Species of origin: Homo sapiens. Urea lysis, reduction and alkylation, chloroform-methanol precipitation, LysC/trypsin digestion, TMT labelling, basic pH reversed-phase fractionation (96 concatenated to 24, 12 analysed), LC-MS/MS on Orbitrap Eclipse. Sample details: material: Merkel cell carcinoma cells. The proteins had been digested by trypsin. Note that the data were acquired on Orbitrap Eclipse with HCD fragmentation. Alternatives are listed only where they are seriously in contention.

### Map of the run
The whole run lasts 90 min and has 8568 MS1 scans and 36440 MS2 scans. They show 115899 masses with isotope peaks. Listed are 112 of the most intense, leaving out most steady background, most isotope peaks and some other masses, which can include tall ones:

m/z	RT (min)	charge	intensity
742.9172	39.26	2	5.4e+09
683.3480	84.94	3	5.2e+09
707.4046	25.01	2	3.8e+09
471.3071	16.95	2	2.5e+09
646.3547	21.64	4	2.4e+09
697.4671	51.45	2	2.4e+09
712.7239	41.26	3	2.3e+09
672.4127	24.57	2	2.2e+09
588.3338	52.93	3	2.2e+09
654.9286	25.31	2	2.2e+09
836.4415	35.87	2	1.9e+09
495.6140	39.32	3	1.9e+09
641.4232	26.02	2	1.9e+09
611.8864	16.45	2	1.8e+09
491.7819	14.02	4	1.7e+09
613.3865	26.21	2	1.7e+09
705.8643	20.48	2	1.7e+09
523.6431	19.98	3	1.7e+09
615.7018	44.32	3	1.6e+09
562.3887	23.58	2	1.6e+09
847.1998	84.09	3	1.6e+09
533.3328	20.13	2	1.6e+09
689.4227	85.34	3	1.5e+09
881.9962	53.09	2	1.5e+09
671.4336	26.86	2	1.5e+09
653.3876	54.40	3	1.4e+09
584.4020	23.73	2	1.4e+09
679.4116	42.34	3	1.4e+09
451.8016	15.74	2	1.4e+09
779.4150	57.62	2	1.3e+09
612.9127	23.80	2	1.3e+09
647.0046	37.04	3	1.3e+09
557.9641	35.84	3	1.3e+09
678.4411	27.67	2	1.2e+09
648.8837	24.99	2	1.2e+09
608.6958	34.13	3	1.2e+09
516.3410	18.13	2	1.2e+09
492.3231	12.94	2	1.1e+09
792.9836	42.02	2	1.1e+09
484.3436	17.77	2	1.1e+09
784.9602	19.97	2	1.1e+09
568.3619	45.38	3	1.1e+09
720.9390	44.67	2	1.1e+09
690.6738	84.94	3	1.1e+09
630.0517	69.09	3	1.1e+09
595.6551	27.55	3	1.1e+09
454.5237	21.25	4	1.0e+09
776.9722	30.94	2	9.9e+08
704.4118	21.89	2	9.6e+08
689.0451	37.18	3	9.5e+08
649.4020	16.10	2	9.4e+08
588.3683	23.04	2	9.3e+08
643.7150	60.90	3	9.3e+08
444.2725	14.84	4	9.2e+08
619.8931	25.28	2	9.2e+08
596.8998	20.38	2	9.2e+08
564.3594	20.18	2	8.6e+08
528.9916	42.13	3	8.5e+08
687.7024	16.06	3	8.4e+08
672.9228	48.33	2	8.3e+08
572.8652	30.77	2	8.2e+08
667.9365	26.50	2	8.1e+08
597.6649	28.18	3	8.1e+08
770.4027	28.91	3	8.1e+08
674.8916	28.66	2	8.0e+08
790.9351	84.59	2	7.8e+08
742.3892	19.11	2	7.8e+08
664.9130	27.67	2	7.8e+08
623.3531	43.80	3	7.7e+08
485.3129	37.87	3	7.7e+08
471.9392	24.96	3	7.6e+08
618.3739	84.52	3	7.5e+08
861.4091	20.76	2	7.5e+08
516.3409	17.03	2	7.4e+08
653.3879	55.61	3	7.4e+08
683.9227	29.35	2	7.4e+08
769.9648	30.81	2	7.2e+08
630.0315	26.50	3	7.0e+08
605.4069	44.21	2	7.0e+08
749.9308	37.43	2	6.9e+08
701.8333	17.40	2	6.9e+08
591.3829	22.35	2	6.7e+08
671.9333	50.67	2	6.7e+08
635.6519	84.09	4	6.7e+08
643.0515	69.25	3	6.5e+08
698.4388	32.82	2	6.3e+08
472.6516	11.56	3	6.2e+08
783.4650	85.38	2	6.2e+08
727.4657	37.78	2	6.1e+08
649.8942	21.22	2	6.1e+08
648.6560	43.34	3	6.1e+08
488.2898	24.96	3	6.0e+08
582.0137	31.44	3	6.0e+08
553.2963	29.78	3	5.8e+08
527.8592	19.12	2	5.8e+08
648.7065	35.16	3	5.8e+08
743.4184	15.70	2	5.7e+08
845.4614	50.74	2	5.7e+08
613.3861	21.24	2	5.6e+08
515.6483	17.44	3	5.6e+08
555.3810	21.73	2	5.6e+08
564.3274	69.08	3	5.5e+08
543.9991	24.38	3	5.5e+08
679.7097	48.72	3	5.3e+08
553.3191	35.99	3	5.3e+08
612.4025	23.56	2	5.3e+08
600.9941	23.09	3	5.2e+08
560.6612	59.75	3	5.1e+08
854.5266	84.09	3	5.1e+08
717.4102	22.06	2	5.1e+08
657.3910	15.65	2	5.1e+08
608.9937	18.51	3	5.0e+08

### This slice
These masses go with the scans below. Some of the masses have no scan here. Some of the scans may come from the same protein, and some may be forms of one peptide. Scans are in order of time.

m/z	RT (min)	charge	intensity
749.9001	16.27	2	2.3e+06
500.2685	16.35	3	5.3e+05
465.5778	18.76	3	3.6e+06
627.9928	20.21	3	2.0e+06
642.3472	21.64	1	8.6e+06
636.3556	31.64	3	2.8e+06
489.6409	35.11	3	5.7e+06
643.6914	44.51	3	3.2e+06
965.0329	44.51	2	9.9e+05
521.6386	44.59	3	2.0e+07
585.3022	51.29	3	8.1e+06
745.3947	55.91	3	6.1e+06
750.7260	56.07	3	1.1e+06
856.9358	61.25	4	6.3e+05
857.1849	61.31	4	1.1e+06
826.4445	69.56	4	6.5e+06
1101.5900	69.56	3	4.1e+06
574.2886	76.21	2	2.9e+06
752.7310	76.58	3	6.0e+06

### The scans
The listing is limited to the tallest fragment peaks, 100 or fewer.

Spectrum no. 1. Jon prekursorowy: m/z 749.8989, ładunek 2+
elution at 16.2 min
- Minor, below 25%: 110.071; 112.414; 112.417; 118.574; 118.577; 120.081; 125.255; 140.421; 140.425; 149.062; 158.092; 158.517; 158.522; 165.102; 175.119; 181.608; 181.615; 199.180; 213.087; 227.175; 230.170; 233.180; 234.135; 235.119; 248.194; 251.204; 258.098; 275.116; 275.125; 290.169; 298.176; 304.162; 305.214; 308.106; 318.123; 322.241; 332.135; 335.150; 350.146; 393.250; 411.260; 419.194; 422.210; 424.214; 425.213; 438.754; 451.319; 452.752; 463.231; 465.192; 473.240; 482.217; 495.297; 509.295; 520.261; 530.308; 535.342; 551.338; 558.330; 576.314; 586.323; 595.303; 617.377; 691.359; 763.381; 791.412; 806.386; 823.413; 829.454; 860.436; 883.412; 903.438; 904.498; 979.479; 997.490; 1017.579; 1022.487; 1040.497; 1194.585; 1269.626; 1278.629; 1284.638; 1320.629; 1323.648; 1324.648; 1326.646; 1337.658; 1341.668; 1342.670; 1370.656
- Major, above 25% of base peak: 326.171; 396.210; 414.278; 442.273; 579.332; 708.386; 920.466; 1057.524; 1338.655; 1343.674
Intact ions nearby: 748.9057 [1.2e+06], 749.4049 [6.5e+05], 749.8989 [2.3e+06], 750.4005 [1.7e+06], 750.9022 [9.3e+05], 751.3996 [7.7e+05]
Candidate: [+304.2071]-HHPDLIFC[+57.0215]R
How sure: very high
Source protein: PHD finger-like domain-containing protein 5A (PHF5A, Q7RTV0)
Peak annotations: 708.386 = y5; 920.466 = y7; 442.273 = b1; 414.278 = a1; 1057.524 = y8; 326.171 = PDL internal; 579.332 = b2; 396.210 = b4(2+); 551.338 = a2; 175.119 = y1; 318.123 = y2-NH3; 465.192 = y3-NH3; 305.214 = cleaved tag; 452.752 = b5(2+); 213.087 = PD internal; 110.071 = imm(H); 791.412 = b4; 903.438 = y7-NH3; 482.217 = y3; 806.386 = y6-NH3; 1040.497 = y8-NH3; 823.413 = y6; 235.119 = HP internal; 335.150 = y2; 308.106 = FC[+57.0215] internal; 586.323 = PDLIF internal; 158.092 = y1-NH3; 595.303 = y4; 227.175 = LI internal; 199.180 = LI-CO internal; 350.146 = HPD internal; 691.359 = y5-NH3; 509.295 = b6(2+); 904.498 = b5; 463.231 = HPDL internal; 520.261 = y8-H2O(2+); 1017.579 = b6; 120.081 = imm(F)

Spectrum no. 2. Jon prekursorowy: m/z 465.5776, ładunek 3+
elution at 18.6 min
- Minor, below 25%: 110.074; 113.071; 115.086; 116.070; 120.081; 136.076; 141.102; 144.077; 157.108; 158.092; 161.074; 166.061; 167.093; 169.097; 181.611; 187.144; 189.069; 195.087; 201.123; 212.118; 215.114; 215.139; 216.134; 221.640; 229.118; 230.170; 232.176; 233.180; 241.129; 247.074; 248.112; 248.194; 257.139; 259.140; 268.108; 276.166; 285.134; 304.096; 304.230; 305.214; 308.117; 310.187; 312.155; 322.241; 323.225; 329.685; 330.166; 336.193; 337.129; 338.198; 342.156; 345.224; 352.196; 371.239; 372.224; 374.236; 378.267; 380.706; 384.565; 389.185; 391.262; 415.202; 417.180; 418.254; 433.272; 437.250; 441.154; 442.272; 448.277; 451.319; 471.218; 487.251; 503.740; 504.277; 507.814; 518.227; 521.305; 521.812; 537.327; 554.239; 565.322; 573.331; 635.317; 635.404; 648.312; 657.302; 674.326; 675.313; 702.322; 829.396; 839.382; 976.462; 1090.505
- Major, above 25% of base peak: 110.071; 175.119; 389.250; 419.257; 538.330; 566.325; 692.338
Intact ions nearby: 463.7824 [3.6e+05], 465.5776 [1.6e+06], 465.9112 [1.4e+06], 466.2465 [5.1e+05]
Candidate: [+304.2071]-NFHGMDLTR
How sure: very high
Source protein: Small ribosomal subunit protein eS1 (RPS3A, P61247)
Peak annotations: 110.071 = imm(H); 419.257 = b1; 692.338 = y6; 566.325 = b2; 538.330 = a2; 389.250 = y3; 175.119 = y1; 120.081 = imm(F); 304.096 = GMD internal; 829.396 = y7; 259.140 = y2-NH3; 380.706 = b4(2+); 305.214 = cleaved tag; 391.262 = a1; 415.202 = y7(2+); 635.317 = y5; 504.277 = y4; 503.740 = b6(2+); 352.196 = b3(2+); 158.092 = y1-NH3; 276.166 = y2; 441.154 = HGMD internal; 161.074 = GM-CO internal; 195.087 = HG internal; 201.123 = DL-CO internal; 189.069 = GM internal; 976.462 = y8; 487.251 = y4-NH3; 675.313 = y6-NH3; 285.134 = FH internal; 247.074 = MD internal; 257.139 = FH-CO internal; 372.224 = y3-NH3; 215.139 = LT internal; 417.180 = GMDL internal; 330.166 = DLT internal; 229.118 = DL internal; 167.093 = HG-CO internal; 674.326 = y6-H2O; 187.144 = LT-CO internal; 342.156 = FHG internal; 371.239 = y3-H2O; 157.108 = y1-H2O; 312.155 = DLT-H2O internal

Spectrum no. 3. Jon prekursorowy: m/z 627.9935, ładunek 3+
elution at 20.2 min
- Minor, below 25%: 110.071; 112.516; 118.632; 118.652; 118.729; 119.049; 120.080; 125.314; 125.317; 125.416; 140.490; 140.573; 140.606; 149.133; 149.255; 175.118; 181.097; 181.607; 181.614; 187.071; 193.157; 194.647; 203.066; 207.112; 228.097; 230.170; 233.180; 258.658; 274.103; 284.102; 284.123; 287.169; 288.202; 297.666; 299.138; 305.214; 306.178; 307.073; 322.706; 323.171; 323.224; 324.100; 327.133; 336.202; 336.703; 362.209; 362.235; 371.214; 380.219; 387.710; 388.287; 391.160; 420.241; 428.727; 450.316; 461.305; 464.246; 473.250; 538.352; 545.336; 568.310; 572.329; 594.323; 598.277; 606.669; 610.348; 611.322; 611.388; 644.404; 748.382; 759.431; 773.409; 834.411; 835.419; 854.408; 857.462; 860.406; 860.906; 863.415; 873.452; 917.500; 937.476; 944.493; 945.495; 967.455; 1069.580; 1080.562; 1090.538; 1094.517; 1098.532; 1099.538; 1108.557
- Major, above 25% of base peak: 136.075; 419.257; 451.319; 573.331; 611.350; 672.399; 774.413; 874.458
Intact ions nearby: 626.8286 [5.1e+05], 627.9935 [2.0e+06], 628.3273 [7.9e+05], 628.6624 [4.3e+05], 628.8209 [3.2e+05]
Candidate: [+304.2071]-GGPGVSDAYYC[+57.0215]K[+304.2071]
How sure: very high
Source protein: PHD finger-like domain-containing protein 5A (PHF5A, Q7RTV0)
Peak annotations: 573.331 = b4; 136.075 = imm(Y); 611.350 = y2; 451.319 = y1; 874.458 = b7; 774.413 = y3; 672.399 = b5; 419.257 = b2; 945.495 = b8; 644.404 = a5; 306.178 = y2(2+); 362.235 = b1; 299.138 = YY-CO internal; 305.214 = cleaved tag; 274.103 = SDA internal; 937.476 = y4; 203.066 = SD internal; 1080.562 = a9; 759.431 = b6; 1108.557 = b9; 917.500 = a8; 324.100 = YC[+57.0215] internal; 327.133 = YY internal; 387.710 = y3(2+); 594.323 = y2-NH3; 545.336 = a4; 297.666 = y2-NH3(2+); 187.071 = DA internal; 1090.538 = b9-H2O

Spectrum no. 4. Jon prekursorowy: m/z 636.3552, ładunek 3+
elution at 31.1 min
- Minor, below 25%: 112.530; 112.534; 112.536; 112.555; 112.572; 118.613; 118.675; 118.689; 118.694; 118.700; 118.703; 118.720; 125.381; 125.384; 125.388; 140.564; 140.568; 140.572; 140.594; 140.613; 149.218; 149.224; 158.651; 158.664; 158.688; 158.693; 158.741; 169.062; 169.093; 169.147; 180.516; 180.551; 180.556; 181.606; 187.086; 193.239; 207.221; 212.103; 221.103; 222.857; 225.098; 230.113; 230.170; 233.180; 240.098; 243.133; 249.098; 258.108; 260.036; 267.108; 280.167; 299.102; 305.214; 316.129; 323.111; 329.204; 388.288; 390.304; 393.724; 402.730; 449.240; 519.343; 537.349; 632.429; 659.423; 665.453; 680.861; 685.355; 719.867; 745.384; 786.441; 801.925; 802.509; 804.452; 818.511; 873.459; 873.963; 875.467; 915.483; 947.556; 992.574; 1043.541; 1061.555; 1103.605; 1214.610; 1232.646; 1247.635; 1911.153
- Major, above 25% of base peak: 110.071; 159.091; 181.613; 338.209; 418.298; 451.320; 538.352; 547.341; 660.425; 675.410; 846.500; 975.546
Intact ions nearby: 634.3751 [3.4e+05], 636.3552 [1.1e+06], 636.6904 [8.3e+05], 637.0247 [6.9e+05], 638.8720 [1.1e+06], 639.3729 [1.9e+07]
Candidate: [+304.2071]-IELWEQEHSK[+304.2071]
How sure: very high
Source protein: Protein regulator of cytokinesis 1 (PRC1, O43663)
Peak annotations: 538.352 = y2; 660.425 = b3; 547.341 = b2; 159.091 = imm(W); 451.320 = y1; 110.071 = imm(H); 846.500 = b4; 975.546 = b5; 418.298 = b1; 338.209 = y3(2+); 675.410 = y3; 305.214 = cleaved tag; 1232.646 = b7; 1103.605 = b6; 329.204 = y3-H2O(2+); 390.304 = a1; 804.452 = y4; 632.429 = a3; 240.098 = EQ-H2O internal; 393.724 = y4-H2O(2+); 818.511 = a4; 258.108 = EQ internal; 1247.635 = y7; 316.129 = WE internal; 947.556 = a5; 230.113 = EQ-CO internal; 915.483 = y5-NH3; 1061.555 = y6; 519.343 = a2; 786.441 = y4-H2O; 680.861 = y8(2+); 267.108 = EH internal; 225.098 = HS internal; 249.098 = EH-H2O internal; 243.133 = EL internal; 402.730 = y4(2+); 745.384 = y9(2+); 685.355 = b8(2+); 1043.541 = y6-H2O; 719.867 = b9-H2O(2+)

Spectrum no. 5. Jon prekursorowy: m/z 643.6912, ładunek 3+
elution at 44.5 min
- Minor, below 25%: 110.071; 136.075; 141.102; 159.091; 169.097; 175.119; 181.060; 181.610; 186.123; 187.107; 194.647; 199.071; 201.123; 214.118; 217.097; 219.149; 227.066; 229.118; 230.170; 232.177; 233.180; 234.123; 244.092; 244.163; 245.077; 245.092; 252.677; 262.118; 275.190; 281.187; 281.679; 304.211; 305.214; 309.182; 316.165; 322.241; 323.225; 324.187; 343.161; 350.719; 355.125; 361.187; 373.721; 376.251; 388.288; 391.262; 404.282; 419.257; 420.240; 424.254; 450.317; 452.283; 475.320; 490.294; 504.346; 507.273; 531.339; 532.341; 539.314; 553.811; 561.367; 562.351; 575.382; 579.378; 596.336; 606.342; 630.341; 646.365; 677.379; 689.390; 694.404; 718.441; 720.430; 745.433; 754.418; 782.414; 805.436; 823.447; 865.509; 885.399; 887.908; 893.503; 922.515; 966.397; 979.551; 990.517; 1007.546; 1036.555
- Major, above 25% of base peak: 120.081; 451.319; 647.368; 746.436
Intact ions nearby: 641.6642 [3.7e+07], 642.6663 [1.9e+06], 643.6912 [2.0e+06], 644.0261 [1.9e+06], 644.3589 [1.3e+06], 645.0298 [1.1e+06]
Candidate: [+304.2071]-NIDVFNVEDQK[+304.2071]
How sure: very high
Source protein: Golgi membrane protein 1 (GOLM1, Q8NBJ4)
Peak annotations: 647.368 = b3; 746.436 = b4; 120.081 = imm(F); 451.319 = y1; 419.257 = b1; 694.404 = y3; 823.447 = y4; 1007.546 = b6; 893.503 = b5; 579.378 = y2; 532.341 = b2; 262.118 = FN internal; 305.214 = cleaved tag; 562.351 = y2-NH3; 718.441 = a4; 186.123 = NV-CO internal; 805.436 = y4-H2O; 865.509 = a5; 281.679 = y2-NH3(2+); 229.118 = ID internal; 922.515 = y5; 504.346 = a2; 201.123 = ID-CO internal; 227.066 = ED-H2O internal; 361.187 = VFN internal; 214.118 = NV internal; 979.551 = a6; 561.367 = y2-H2O; 244.092 = DQ internal; 677.379 = y3-NH3; 391.262 = a1; 630.341 = b3-NH3; 1036.555 = y6; 234.123 = FN-CO internal; 343.161 = NVE internal; 245.077 = ED internal; 990.517 = b6-NH3

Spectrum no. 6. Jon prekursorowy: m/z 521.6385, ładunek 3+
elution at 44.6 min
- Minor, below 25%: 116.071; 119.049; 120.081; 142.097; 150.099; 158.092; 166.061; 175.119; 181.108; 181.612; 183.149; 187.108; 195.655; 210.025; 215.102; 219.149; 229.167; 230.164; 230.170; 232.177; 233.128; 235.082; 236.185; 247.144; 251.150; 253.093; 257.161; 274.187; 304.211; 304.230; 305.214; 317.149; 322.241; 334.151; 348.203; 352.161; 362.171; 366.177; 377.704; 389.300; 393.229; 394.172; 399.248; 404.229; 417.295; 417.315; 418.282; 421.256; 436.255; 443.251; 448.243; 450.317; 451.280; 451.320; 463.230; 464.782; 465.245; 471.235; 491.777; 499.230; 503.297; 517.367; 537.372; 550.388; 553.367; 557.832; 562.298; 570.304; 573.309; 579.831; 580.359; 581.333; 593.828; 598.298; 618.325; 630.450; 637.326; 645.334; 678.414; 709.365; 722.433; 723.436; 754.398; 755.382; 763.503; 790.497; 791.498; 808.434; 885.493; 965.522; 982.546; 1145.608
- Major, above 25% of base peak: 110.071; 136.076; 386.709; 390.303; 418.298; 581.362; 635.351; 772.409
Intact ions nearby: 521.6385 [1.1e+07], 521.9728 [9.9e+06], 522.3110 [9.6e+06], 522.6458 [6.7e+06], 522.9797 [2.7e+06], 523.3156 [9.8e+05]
Candidate: [+304.2071]-IYPLHDVFVR
How sure: very high
Source protein: Small ribosomal subunit protein eS1 (RPS3A, P61247)
Peak annotations: 581.362 = b2; 418.298 = b1; 635.351 = y5; 110.071 = imm(H); 772.409 = y6; 136.076 = imm(Y); 386.709 = y6(2+); 390.303 = a1; 982.546 = y8; 175.119 = y1; 253.093 = HD internal; 305.214 = cleaved tag; 791.498 = b4; 885.493 = y7; 421.256 = y3; 553.367 = a2; 763.503 = a4; 257.161 = y2-NH3; 1145.608 = y9; 362.171 = DVF internal; 352.161 = HDV internal; 219.149 = VF-CO internal; 247.144 = VF internal; 404.229 = y3-NH3; 120.081 = imm(F); 499.230 = HDVF internal; 678.414 = b3; 463.230 = PLHD internal; 158.092 = y1-NH3; 215.102 = DV internal; 491.777 = y8(2+); 274.187 = y2; 755.382 = y6-NH3; 618.325 = y5-NH3; 464.782 = b5(2+); 366.177 = LHD internal; 562.298 = PLHDV internal; 709.365 = PLHDVF internal; 187.108 = DV-CO internal; 251.150 = LH internal; 573.309 = y9(2+); 443.251 = y7(2+); 377.704 = y6-H2O(2+); 465.245 = LHDV internal; 503.297 = y4-NH3; 348.203 = PLH internal; 754.398 = y6-H2O; 965.522 = y8-NH3

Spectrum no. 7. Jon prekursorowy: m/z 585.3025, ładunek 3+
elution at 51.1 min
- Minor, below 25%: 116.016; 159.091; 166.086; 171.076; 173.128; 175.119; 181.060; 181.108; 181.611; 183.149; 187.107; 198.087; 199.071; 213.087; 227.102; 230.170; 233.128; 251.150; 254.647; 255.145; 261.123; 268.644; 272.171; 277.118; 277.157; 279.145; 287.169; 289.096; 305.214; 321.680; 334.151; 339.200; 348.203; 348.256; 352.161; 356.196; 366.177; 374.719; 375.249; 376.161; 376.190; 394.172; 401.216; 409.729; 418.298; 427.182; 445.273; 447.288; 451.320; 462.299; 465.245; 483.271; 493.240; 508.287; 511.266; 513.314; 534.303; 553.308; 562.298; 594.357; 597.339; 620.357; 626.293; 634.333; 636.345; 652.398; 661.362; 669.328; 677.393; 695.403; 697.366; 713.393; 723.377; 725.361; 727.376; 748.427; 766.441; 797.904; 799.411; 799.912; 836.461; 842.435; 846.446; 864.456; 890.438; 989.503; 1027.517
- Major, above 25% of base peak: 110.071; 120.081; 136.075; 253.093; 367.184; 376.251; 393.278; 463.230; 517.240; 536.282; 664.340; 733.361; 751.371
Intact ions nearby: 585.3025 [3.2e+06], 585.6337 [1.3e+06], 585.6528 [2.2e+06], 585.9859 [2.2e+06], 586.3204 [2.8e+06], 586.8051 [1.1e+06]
Candidate: [+304.2071]-AC[+57.0215]QSIYPLHDVF
How sure: very high
Source protein: Small ribosomal subunit protein eS1 (RPS3A, P61247)
Peak annotations: 376.251 = b1; 536.282 = b2; 120.081 = imm(F); 733.361 = b4-H2O; 463.230 = PLHD internal; 751.371 = b4; 136.075 = imm(Y); 110.071 = imm(H); 664.340 = b3; 517.240 = y4; 305.214 = cleaved tag; 352.161 = HDV internal; 562.298 = PLHDV internal; 348.203 = PLH internal; 348.256 = a1; 727.376 = y6; 166.086 = y1; 508.287 = a2; 890.438 = y7; 864.456 = b5; 723.377 = a4; 366.177 = LHD internal; 511.266 = YPLH internal; 636.345 = a3; 836.461 = a5; 846.446 = b5-H2O; 1027.517 = b6; 465.245 = LHDV internal

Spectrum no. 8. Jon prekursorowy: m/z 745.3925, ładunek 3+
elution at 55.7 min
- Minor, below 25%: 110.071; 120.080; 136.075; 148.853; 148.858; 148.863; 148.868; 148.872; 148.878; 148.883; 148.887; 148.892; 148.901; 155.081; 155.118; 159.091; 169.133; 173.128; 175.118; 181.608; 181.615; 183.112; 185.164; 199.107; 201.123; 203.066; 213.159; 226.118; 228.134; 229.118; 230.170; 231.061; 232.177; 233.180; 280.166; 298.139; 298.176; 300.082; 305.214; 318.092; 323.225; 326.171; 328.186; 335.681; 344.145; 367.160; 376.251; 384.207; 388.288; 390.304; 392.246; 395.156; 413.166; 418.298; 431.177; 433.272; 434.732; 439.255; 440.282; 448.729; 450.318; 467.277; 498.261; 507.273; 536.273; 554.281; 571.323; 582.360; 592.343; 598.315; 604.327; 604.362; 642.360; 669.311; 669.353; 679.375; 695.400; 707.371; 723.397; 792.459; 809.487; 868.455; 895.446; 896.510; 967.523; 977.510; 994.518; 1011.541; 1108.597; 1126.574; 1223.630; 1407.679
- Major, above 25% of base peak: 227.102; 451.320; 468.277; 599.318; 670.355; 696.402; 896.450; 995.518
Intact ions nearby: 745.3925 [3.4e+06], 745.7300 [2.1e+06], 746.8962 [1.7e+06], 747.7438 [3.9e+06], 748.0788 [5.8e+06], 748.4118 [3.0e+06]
Candidate: [+304.2071]-YMAPEVLDDSINMK[+304.2071]
How sure: very high
Source protein: TGF-beta receptor type-1 (TGFBR1, P36897)
Peak annotations: 670.355 = b3; 896.450 = b5; 451.320 = y1; 599.318 = b2; 696.402 = y3; 468.277 = b1; 227.102 = PE internal; 995.518 = b6; 582.360 = y2; 305.214 = cleaved tag; 199.107 = PE-CO internal; 679.375 = y3-NH3; 326.171 = PEV internal; 868.455 = a5; 642.360 = a3; 440.282 = a1; 229.118 = EV internal; 173.128 = SI-CO internal; 967.523 = a6; 300.082 = DDS-H2O internal; 298.139 = APE internal; 318.092 = DDS internal; 554.281 = PEVLD internal; 1108.597 = b7; 201.123 = SI internal; 185.164 = VL-CO internal; 344.145 = LDD internal; 328.186 = VLD internal; 1407.679 = b10-H2O; 809.487 = y4; 994.518 = y6-NH3; 136.075 = imm(Y); 571.323 = a2; 203.066 = DS internal; 213.159 = VL internal; 1223.630 = b8; 431.177 = LDDS internal; 896.510 = y5; 183.112 = SI-H2O internal; 228.134 = IN internal; 231.061 = DD internal; 792.459 = y4-NH3; 669.311 = PEVLDD internal; 1011.541 = y6; 977.510 = b6-H2O; 1126.574 = y7; 439.255 = PEVL internal

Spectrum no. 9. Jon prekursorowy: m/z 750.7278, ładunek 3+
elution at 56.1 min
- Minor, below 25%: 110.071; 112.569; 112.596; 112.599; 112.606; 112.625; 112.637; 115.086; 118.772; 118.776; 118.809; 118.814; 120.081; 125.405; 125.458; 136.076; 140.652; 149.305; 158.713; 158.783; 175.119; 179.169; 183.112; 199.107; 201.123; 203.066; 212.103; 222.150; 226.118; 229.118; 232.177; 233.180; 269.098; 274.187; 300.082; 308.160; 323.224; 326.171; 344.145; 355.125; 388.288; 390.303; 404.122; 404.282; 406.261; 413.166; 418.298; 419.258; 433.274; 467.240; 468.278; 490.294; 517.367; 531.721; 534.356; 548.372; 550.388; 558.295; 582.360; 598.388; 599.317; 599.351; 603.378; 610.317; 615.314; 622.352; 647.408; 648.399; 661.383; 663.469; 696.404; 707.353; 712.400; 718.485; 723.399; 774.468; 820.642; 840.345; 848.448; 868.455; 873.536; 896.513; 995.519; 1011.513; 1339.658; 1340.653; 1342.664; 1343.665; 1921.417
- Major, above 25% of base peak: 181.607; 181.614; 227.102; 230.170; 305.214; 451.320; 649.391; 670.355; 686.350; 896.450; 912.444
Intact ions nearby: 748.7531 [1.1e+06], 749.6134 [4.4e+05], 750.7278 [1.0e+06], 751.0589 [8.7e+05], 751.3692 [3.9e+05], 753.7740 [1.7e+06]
Against scan 8, the neutral mass is about 16.01 Da heavier. Shared peaks include scan 8's b1, y1, y2, y3 and y5. Shifted by that mass: that scan's b2 to 615.314, b3 to 686.350, b5 to 912.444, b6 to 1011.513.
Candidate: [+304.2071]-YM[+15.9949]APEVLDDSINMK[+304.2071]
How sure: very high
Source protein: TGF-beta receptor type-1 (TGFBR1, P36897)
Peak annotations: 451.320 = y1; 305.214 = cleaved tag; 686.350 = b3; 912.444 = b5; 468.278 = b1; 136.076 = imm(Y); 696.404 = y3; 1011.513 = b6; 615.314 = b2; 896.513 = y5; 622.352 = b3-CH4SO; 582.360 = y2; 848.448 = b5-CH4SO

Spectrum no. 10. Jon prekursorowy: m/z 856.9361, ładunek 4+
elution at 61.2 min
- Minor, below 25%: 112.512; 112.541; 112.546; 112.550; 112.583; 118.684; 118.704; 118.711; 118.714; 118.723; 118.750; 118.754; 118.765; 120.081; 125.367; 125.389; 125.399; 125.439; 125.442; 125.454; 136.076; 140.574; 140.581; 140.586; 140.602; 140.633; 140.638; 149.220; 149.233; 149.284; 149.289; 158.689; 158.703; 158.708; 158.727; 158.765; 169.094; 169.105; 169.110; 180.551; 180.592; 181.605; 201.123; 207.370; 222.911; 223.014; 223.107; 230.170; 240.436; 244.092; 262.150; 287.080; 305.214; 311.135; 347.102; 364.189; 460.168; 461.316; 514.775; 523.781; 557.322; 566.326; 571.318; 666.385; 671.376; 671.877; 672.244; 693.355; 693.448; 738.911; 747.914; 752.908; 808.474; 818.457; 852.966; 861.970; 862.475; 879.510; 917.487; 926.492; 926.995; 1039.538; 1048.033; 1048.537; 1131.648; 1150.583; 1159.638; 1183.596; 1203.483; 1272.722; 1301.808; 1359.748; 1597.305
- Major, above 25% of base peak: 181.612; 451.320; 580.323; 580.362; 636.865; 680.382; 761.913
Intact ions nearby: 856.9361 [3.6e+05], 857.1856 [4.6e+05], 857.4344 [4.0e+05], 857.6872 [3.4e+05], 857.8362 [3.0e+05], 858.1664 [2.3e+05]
Candidate: [+304.2071]-RPSEGQSLISYLSEQDFGSC[+57.0215]ADLEK[+304.2071]
How sure: very high
Source protein: Run domain Beclin-1-interacting and cysteine-rich domain-containing protein (RUBCN, Q92622)
Peak annotations: 680.382 = b10(2+); 451.320 = y1; 580.362 = y2; 761.913 = b11(2+); 580.323 = b8(2+); 636.865 = b9(2+); 818.457 = b12(2+); 1048.537 = b16(2+) isotope; 808.474 = y4; 671.877 = b10-H2O(2+) isotope; 671.376 = b10-H2O(2+); 752.908 = b11-H2O(2+); 693.448 = y3; 1048.033 = b16(2+); 852.966 = b13-H2O(2+); 523.781 = b7(2+); 862.475 = b13(2+) isotope; 120.081 = imm(F); 1039.538 = y6; 136.076 = imm(Y); 879.510 = y5; 347.102 = C[+57.0215]AD internal; 861.970 = b13(2+); 1159.638 = b8; 926.995 = b14(2+) isotope; 917.487 = b14-H2O(2+); 244.092 = QD internal; 1359.748 = b10; 1272.722 = b9; 305.214 = cleaved tag; 926.492 = b14(2+); 460.168 = SEQD internal; 201.123 = SL internal; 1183.596 = y8; 1131.648 = a8; 364.189 = ISY internal; 571.318 = b8-H2O(2+); 461.316 = b1; 514.775 = b7-H2O(2+)

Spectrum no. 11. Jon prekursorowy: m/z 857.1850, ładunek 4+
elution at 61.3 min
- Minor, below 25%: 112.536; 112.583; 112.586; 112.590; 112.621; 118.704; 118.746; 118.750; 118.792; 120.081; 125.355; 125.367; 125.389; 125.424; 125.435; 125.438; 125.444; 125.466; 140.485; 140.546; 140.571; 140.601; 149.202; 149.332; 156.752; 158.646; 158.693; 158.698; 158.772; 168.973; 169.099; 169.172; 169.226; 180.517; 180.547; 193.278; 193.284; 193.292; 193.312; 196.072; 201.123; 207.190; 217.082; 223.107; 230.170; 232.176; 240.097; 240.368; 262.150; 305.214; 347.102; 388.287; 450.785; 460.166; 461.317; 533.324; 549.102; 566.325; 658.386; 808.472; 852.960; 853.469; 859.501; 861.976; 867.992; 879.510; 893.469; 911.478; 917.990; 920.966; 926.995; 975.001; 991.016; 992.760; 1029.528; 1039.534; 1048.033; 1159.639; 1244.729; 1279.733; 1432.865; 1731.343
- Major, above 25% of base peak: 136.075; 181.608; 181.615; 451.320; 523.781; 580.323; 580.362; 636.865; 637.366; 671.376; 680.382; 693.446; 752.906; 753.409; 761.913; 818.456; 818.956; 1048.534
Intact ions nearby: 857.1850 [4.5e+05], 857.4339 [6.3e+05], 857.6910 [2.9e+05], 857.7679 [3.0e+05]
Candidate: [+304.2071]-RPSEGQSLISYLSEQDFGSC[+57.0215]ADLEK[+304.2071] selected as M+1
How sure: high
Source protein: Run domain Beclin-1-interacting and cysteine-rich domain-containing protein (RUBCN, Q92622)
Peak annotations: 451.320 = y1; 580.362 = y2; 680.382 = b10(2+); 671.376 = b10-H2O(2+); 580.323 = b8(2+); 637.366 = b9(2+) isotope; 761.913 = b11(2+); 636.865 = b9(2+); 753.409 = b11-H2O(2+) isotope; 818.956 = b12(2+) isotope; 752.906 = b11-H2O(2+); 523.781 = b7(2+); 818.456 = b12(2+); 693.446 = y3; 136.075 = imm(Y); 1048.534 = b16(2+) isotope; 808.472 = y4; 120.081 = imm(F); 217.082 = SE internal; 853.469 = b13-H2O(2+) isotope; 305.214 = cleaved tag; 1048.033 = b16(2+); 460.166 = SEQD internal; 1039.534 = y6; 879.510 = y5; 1029.528 = b7-NH3; 1159.639 = b8; 201.123 = SL internal; 852.960 = b13-H2O(2+); 861.976 = b13(2+); 461.317 = b1; 347.102 = C[+57.0215]AD internal

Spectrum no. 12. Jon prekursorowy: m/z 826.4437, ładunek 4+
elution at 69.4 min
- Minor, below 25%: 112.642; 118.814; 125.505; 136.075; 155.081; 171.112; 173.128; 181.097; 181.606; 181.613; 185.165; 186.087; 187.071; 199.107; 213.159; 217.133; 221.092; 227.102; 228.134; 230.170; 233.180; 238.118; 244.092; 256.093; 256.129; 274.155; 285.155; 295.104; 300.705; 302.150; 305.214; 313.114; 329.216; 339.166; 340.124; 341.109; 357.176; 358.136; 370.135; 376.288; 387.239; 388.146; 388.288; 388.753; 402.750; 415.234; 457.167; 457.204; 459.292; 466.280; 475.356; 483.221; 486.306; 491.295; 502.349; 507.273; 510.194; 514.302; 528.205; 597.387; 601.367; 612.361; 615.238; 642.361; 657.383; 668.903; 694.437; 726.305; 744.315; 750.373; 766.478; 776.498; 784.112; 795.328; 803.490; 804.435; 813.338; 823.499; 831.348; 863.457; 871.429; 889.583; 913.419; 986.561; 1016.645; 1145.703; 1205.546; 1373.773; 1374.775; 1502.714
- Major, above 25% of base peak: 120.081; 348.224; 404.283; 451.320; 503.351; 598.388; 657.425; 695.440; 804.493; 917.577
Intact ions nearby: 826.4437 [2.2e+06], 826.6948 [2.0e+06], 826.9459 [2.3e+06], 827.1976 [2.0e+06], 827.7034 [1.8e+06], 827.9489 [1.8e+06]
Candidate: [+304.2071]-VVPGFIVQGGDPTGTGSGGESIYGAPFK[+304.2071]
How sure: high
Source protein: Spliceosome-associated protein CWC27 homolog (CWC27, Q6UX04)
Peak annotations: 503.351 = b2; 695.440 = y3; 804.493 = b5; 404.283 = b1; 451.320 = y1; 657.425 = b4; 598.388 = y2; 120.081 = imm(F); 917.577 = b6; 348.224 = y3(2+); 823.499 = y5; 136.075 = imm(Y); 776.498 = a5; 1016.645 = b7; 376.288 = a1; 305.214 = cleaved tag; 986.561 = y6; 302.150 = PGF internal; 358.136 = QGGD internal; 766.478 = y4; 221.092 = YG internal; 199.107 = PT internal; 415.234 = PGFI internal; 171.112 = PT-CO internal; 181.097 = PT-H2O internal; 475.356 = a2; 228.134 = VQ internal; 1374.775 = b11 isotope; 1373.773 = b11; 238.118 = PTG-H2O internal; 357.176 = PTGT internal; 889.583 = a6; 186.087 = QG internal; 514.302 = PGFIV internal; 642.361 = PGFIVQ internal; 155.081 = PG internal; 213.159 = IV internal; 256.129 = PTG internal; 285.155 = VQG internal; 187.071 = GE internal; 244.092 = GGE internal; 185.165 = IV-CO internal

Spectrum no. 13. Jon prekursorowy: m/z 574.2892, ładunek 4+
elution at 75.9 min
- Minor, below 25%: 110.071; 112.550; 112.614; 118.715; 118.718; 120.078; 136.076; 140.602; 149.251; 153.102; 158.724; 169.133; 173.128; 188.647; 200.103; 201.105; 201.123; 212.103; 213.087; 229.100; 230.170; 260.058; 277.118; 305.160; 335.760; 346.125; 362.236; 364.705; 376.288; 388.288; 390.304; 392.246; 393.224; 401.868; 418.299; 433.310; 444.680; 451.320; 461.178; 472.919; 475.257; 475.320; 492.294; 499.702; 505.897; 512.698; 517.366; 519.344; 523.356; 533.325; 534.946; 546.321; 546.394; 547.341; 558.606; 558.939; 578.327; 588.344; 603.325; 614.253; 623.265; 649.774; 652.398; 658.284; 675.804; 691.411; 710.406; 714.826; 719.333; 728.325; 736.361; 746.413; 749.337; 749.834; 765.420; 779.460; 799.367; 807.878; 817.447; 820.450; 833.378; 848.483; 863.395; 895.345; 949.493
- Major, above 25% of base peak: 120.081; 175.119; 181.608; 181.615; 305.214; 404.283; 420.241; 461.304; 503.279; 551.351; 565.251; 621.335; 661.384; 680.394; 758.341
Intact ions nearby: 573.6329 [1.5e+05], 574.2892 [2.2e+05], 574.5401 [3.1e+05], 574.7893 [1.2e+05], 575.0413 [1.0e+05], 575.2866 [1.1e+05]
Candidate: [+304.2071]-VFEVSLADLQNDEVAFR with a calcium ion in place of two protons (+37.947 Da) (unlocalised)
How sure: high
Source protein: Small ribosomal subunit protein eS1 (RPS3A, P61247)
Peak annotations: 404.283 = b1; 680.394 = b3; 120.081 = imm(F); 551.351 = b2; 305.214 = cleaved tag; 175.119 = y1; 565.251 = y9(2+); 621.335 = y5; 758.341 = y13(2+); 376.288 = a1; 492.294 = y4; 393.224 = y3; 603.325 = y5-H2O; 749.834 = y13-NH3(2+); 714.826 = y12(2+); 652.398 = a3; 658.284 = y11(2+); 749.337 = y13-H2O(2+); 173.128 = SL-CO internal; 523.356 = a2; 277.118 = FE internal; 649.774 = y11-NH3(2+); 779.460 = b4; 848.483 = b5-H2O; 201.123 = SL internal; 444.680 = y7(2+); 305.160 = y2-NH3; 614.253 = y10-NH3(2+); 863.395 = y15-H2O(2+); 799.367 = y14-NH3(2+); 499.702 = y8-H2O(2+); 807.878 = y14(2+)

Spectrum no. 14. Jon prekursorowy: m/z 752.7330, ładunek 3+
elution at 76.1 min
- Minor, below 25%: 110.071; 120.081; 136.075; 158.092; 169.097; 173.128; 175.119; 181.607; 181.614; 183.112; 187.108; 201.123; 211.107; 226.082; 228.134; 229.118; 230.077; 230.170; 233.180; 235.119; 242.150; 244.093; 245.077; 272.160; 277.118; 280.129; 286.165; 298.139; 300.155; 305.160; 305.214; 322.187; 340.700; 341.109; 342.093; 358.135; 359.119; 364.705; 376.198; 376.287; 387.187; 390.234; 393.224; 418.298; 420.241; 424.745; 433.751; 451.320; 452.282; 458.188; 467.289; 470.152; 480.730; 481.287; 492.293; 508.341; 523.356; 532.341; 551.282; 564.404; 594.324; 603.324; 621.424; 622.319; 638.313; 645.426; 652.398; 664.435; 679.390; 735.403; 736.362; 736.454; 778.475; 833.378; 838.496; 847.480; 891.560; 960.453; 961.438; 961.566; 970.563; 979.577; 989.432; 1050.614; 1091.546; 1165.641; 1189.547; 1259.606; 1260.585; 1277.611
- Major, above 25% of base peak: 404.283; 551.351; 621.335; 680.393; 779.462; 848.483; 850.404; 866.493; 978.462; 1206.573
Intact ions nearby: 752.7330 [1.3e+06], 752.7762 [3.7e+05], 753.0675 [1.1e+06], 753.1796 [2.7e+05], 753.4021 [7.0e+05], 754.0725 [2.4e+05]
Against scan 13, this peptide measures about 37.95 Da lighter. Shared peaks include that scan's b1, b2, b3, b4, y1, y3, y4 and y5.
Candidate: [+304.2071]-VFEVSLADLQNDEVAFR
How sure: very high
Source protein: Small ribosomal subunit protein eS1 (RPS3A, P61247)
Peak annotations: 680.393 = b3; 848.483 = b5-H2O; 866.493 = b5; 404.283 = b1; 551.351 = b2; 779.462 = b4; 850.404 = y7; 978.462 = y8; 1206.573 = y10; 621.335 = y5; 175.119 = y1; 1091.546 = y9; 492.293 = y4; 393.224 = y3; 1277.611 = y11; 1165.641 = b8; 201.123 = SL internal; 961.438 = y8-NH3; 736.362 = y6; 120.081 = imm(F); 173.128 = SL-CO internal; 322.187 = y2; 305.214 = cleaved tag; 652.398 = a3; 376.287 = a1; 300.155 = LAD internal; 305.160 = y2-NH3; 960.453 = y8-H2O; 833.378 = y7-NH3; 961.566 = b6-H2O; 359.119 = NDE internal; 1189.547 = y10-NH3; 169.097 = VS-H2O internal; 183.112 = SL-H2O internal; 341.109 = NDE-H2O internal; 230.077 = ND internal; 229.118 = EV internal; 245.077 = DE internal; 387.187 = SLAD internal; 1050.614 = b7; 376.198 = y3-NH3; 242.150 = LQ internal; 277.118 = FE internal; 1260.585 = y11-NH3; 158.092 = y1-NH3; 838.496 = a5; 358.135 = QND internal; 211.107 = EV-H2O internal; 603.324 = y5-H2O; 187.108 = VS internal; 272.160 = SLA internal; 480.730 = y8-H2O(2+); 979.577 = b6; 523.356 = a2; 458.188 = NDEV internal; 1259.606 = y11-H2O

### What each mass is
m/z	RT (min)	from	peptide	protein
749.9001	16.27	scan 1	[+304.2071]-HHPDLIFC[+57.0215]R	PHF5A
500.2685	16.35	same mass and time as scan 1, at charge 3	[+304.2071]-HHPDLIFC[+57.0215]R	PHF5A
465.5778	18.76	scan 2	[+304.2071]-NFHGMDLTR	RPS3A
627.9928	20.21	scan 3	[+304.2071]-GGPGVSDAYYC[+57.0215]K[+304.2071]	PHF5A
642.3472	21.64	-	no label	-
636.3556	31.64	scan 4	[+304.2071]-IELWEQEHSK[+304.2071]	PRC1
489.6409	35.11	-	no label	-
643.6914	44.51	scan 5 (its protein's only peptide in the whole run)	[+304.2071]-NIDVFNVEDQK[+304.2071]	GOLM1 (rests on one peptide)
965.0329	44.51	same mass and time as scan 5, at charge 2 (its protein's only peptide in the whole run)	[+304.2071]-NIDVFNVEDQK[+304.2071]	GOLM1 (rests on one peptide)
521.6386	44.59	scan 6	[+304.2071]-IYPLHDVFVR	RPS3A
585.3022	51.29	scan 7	[+304.2071]-AC[+57.0215]QSIYPLHDVF	RPS3A
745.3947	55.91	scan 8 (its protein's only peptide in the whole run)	[+304.2071]-YMAPEVLDDSINMK[+304.2071]	TGFBR1 (rests on one peptide)
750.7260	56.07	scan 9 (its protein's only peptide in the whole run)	[+304.2071]-YM[+15.9949]APEVLDDSINMK[+304.2071]	TGFBR1 (rests on one peptide)
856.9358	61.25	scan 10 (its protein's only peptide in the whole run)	[+304.2071]-RPSEGQSLISYLSEQDFGSC[+57.0215]ADLEK[+304.2071]	RUBCN (rests on one peptide)
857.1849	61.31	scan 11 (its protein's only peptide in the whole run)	[+304.2071]-RPSEGQSLISYLSEQDFGSC[+57.0215]ADLEK[+304.2071] selected as M+1	RUBCN (rests on one peptide)
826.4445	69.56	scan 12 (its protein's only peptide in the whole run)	[+304.2071]-VVPGFIVQGGDPTGTGSGGESIYGAPFK[+304.2071]	CWC27 (rests on one peptide)
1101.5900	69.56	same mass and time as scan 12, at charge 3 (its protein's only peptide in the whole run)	[+304.2071]-VVPGFIVQGGDPTGTGSGGESIYGAPFK[+304.2071]	CWC27 (rests on one peptide)
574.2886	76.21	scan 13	[+304.2071]-VFEVSLADLQNDEVAFR with a calcium ion in place of two protons (+37.947 Da) (unlocalised)	RPS3A
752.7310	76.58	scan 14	[+304.2071]-VFEVSLADLQNDEVAFR	RPS3A

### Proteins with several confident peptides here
- Scans 1 and 3: 2 peptides of PHD finger-like domain-containing protein 5A (PHF5A, Q7RTV0). These scans cover residues 4-12 and 62-73 of its 110 residues.
- Scans 2, 6, 7, 13 and 14: 4 peptides of Small ribosomal subunit protein eS1 (RPS3A, P61247). These scans cover residues 66-82, 99-107 and 200-213 of its 264 residues.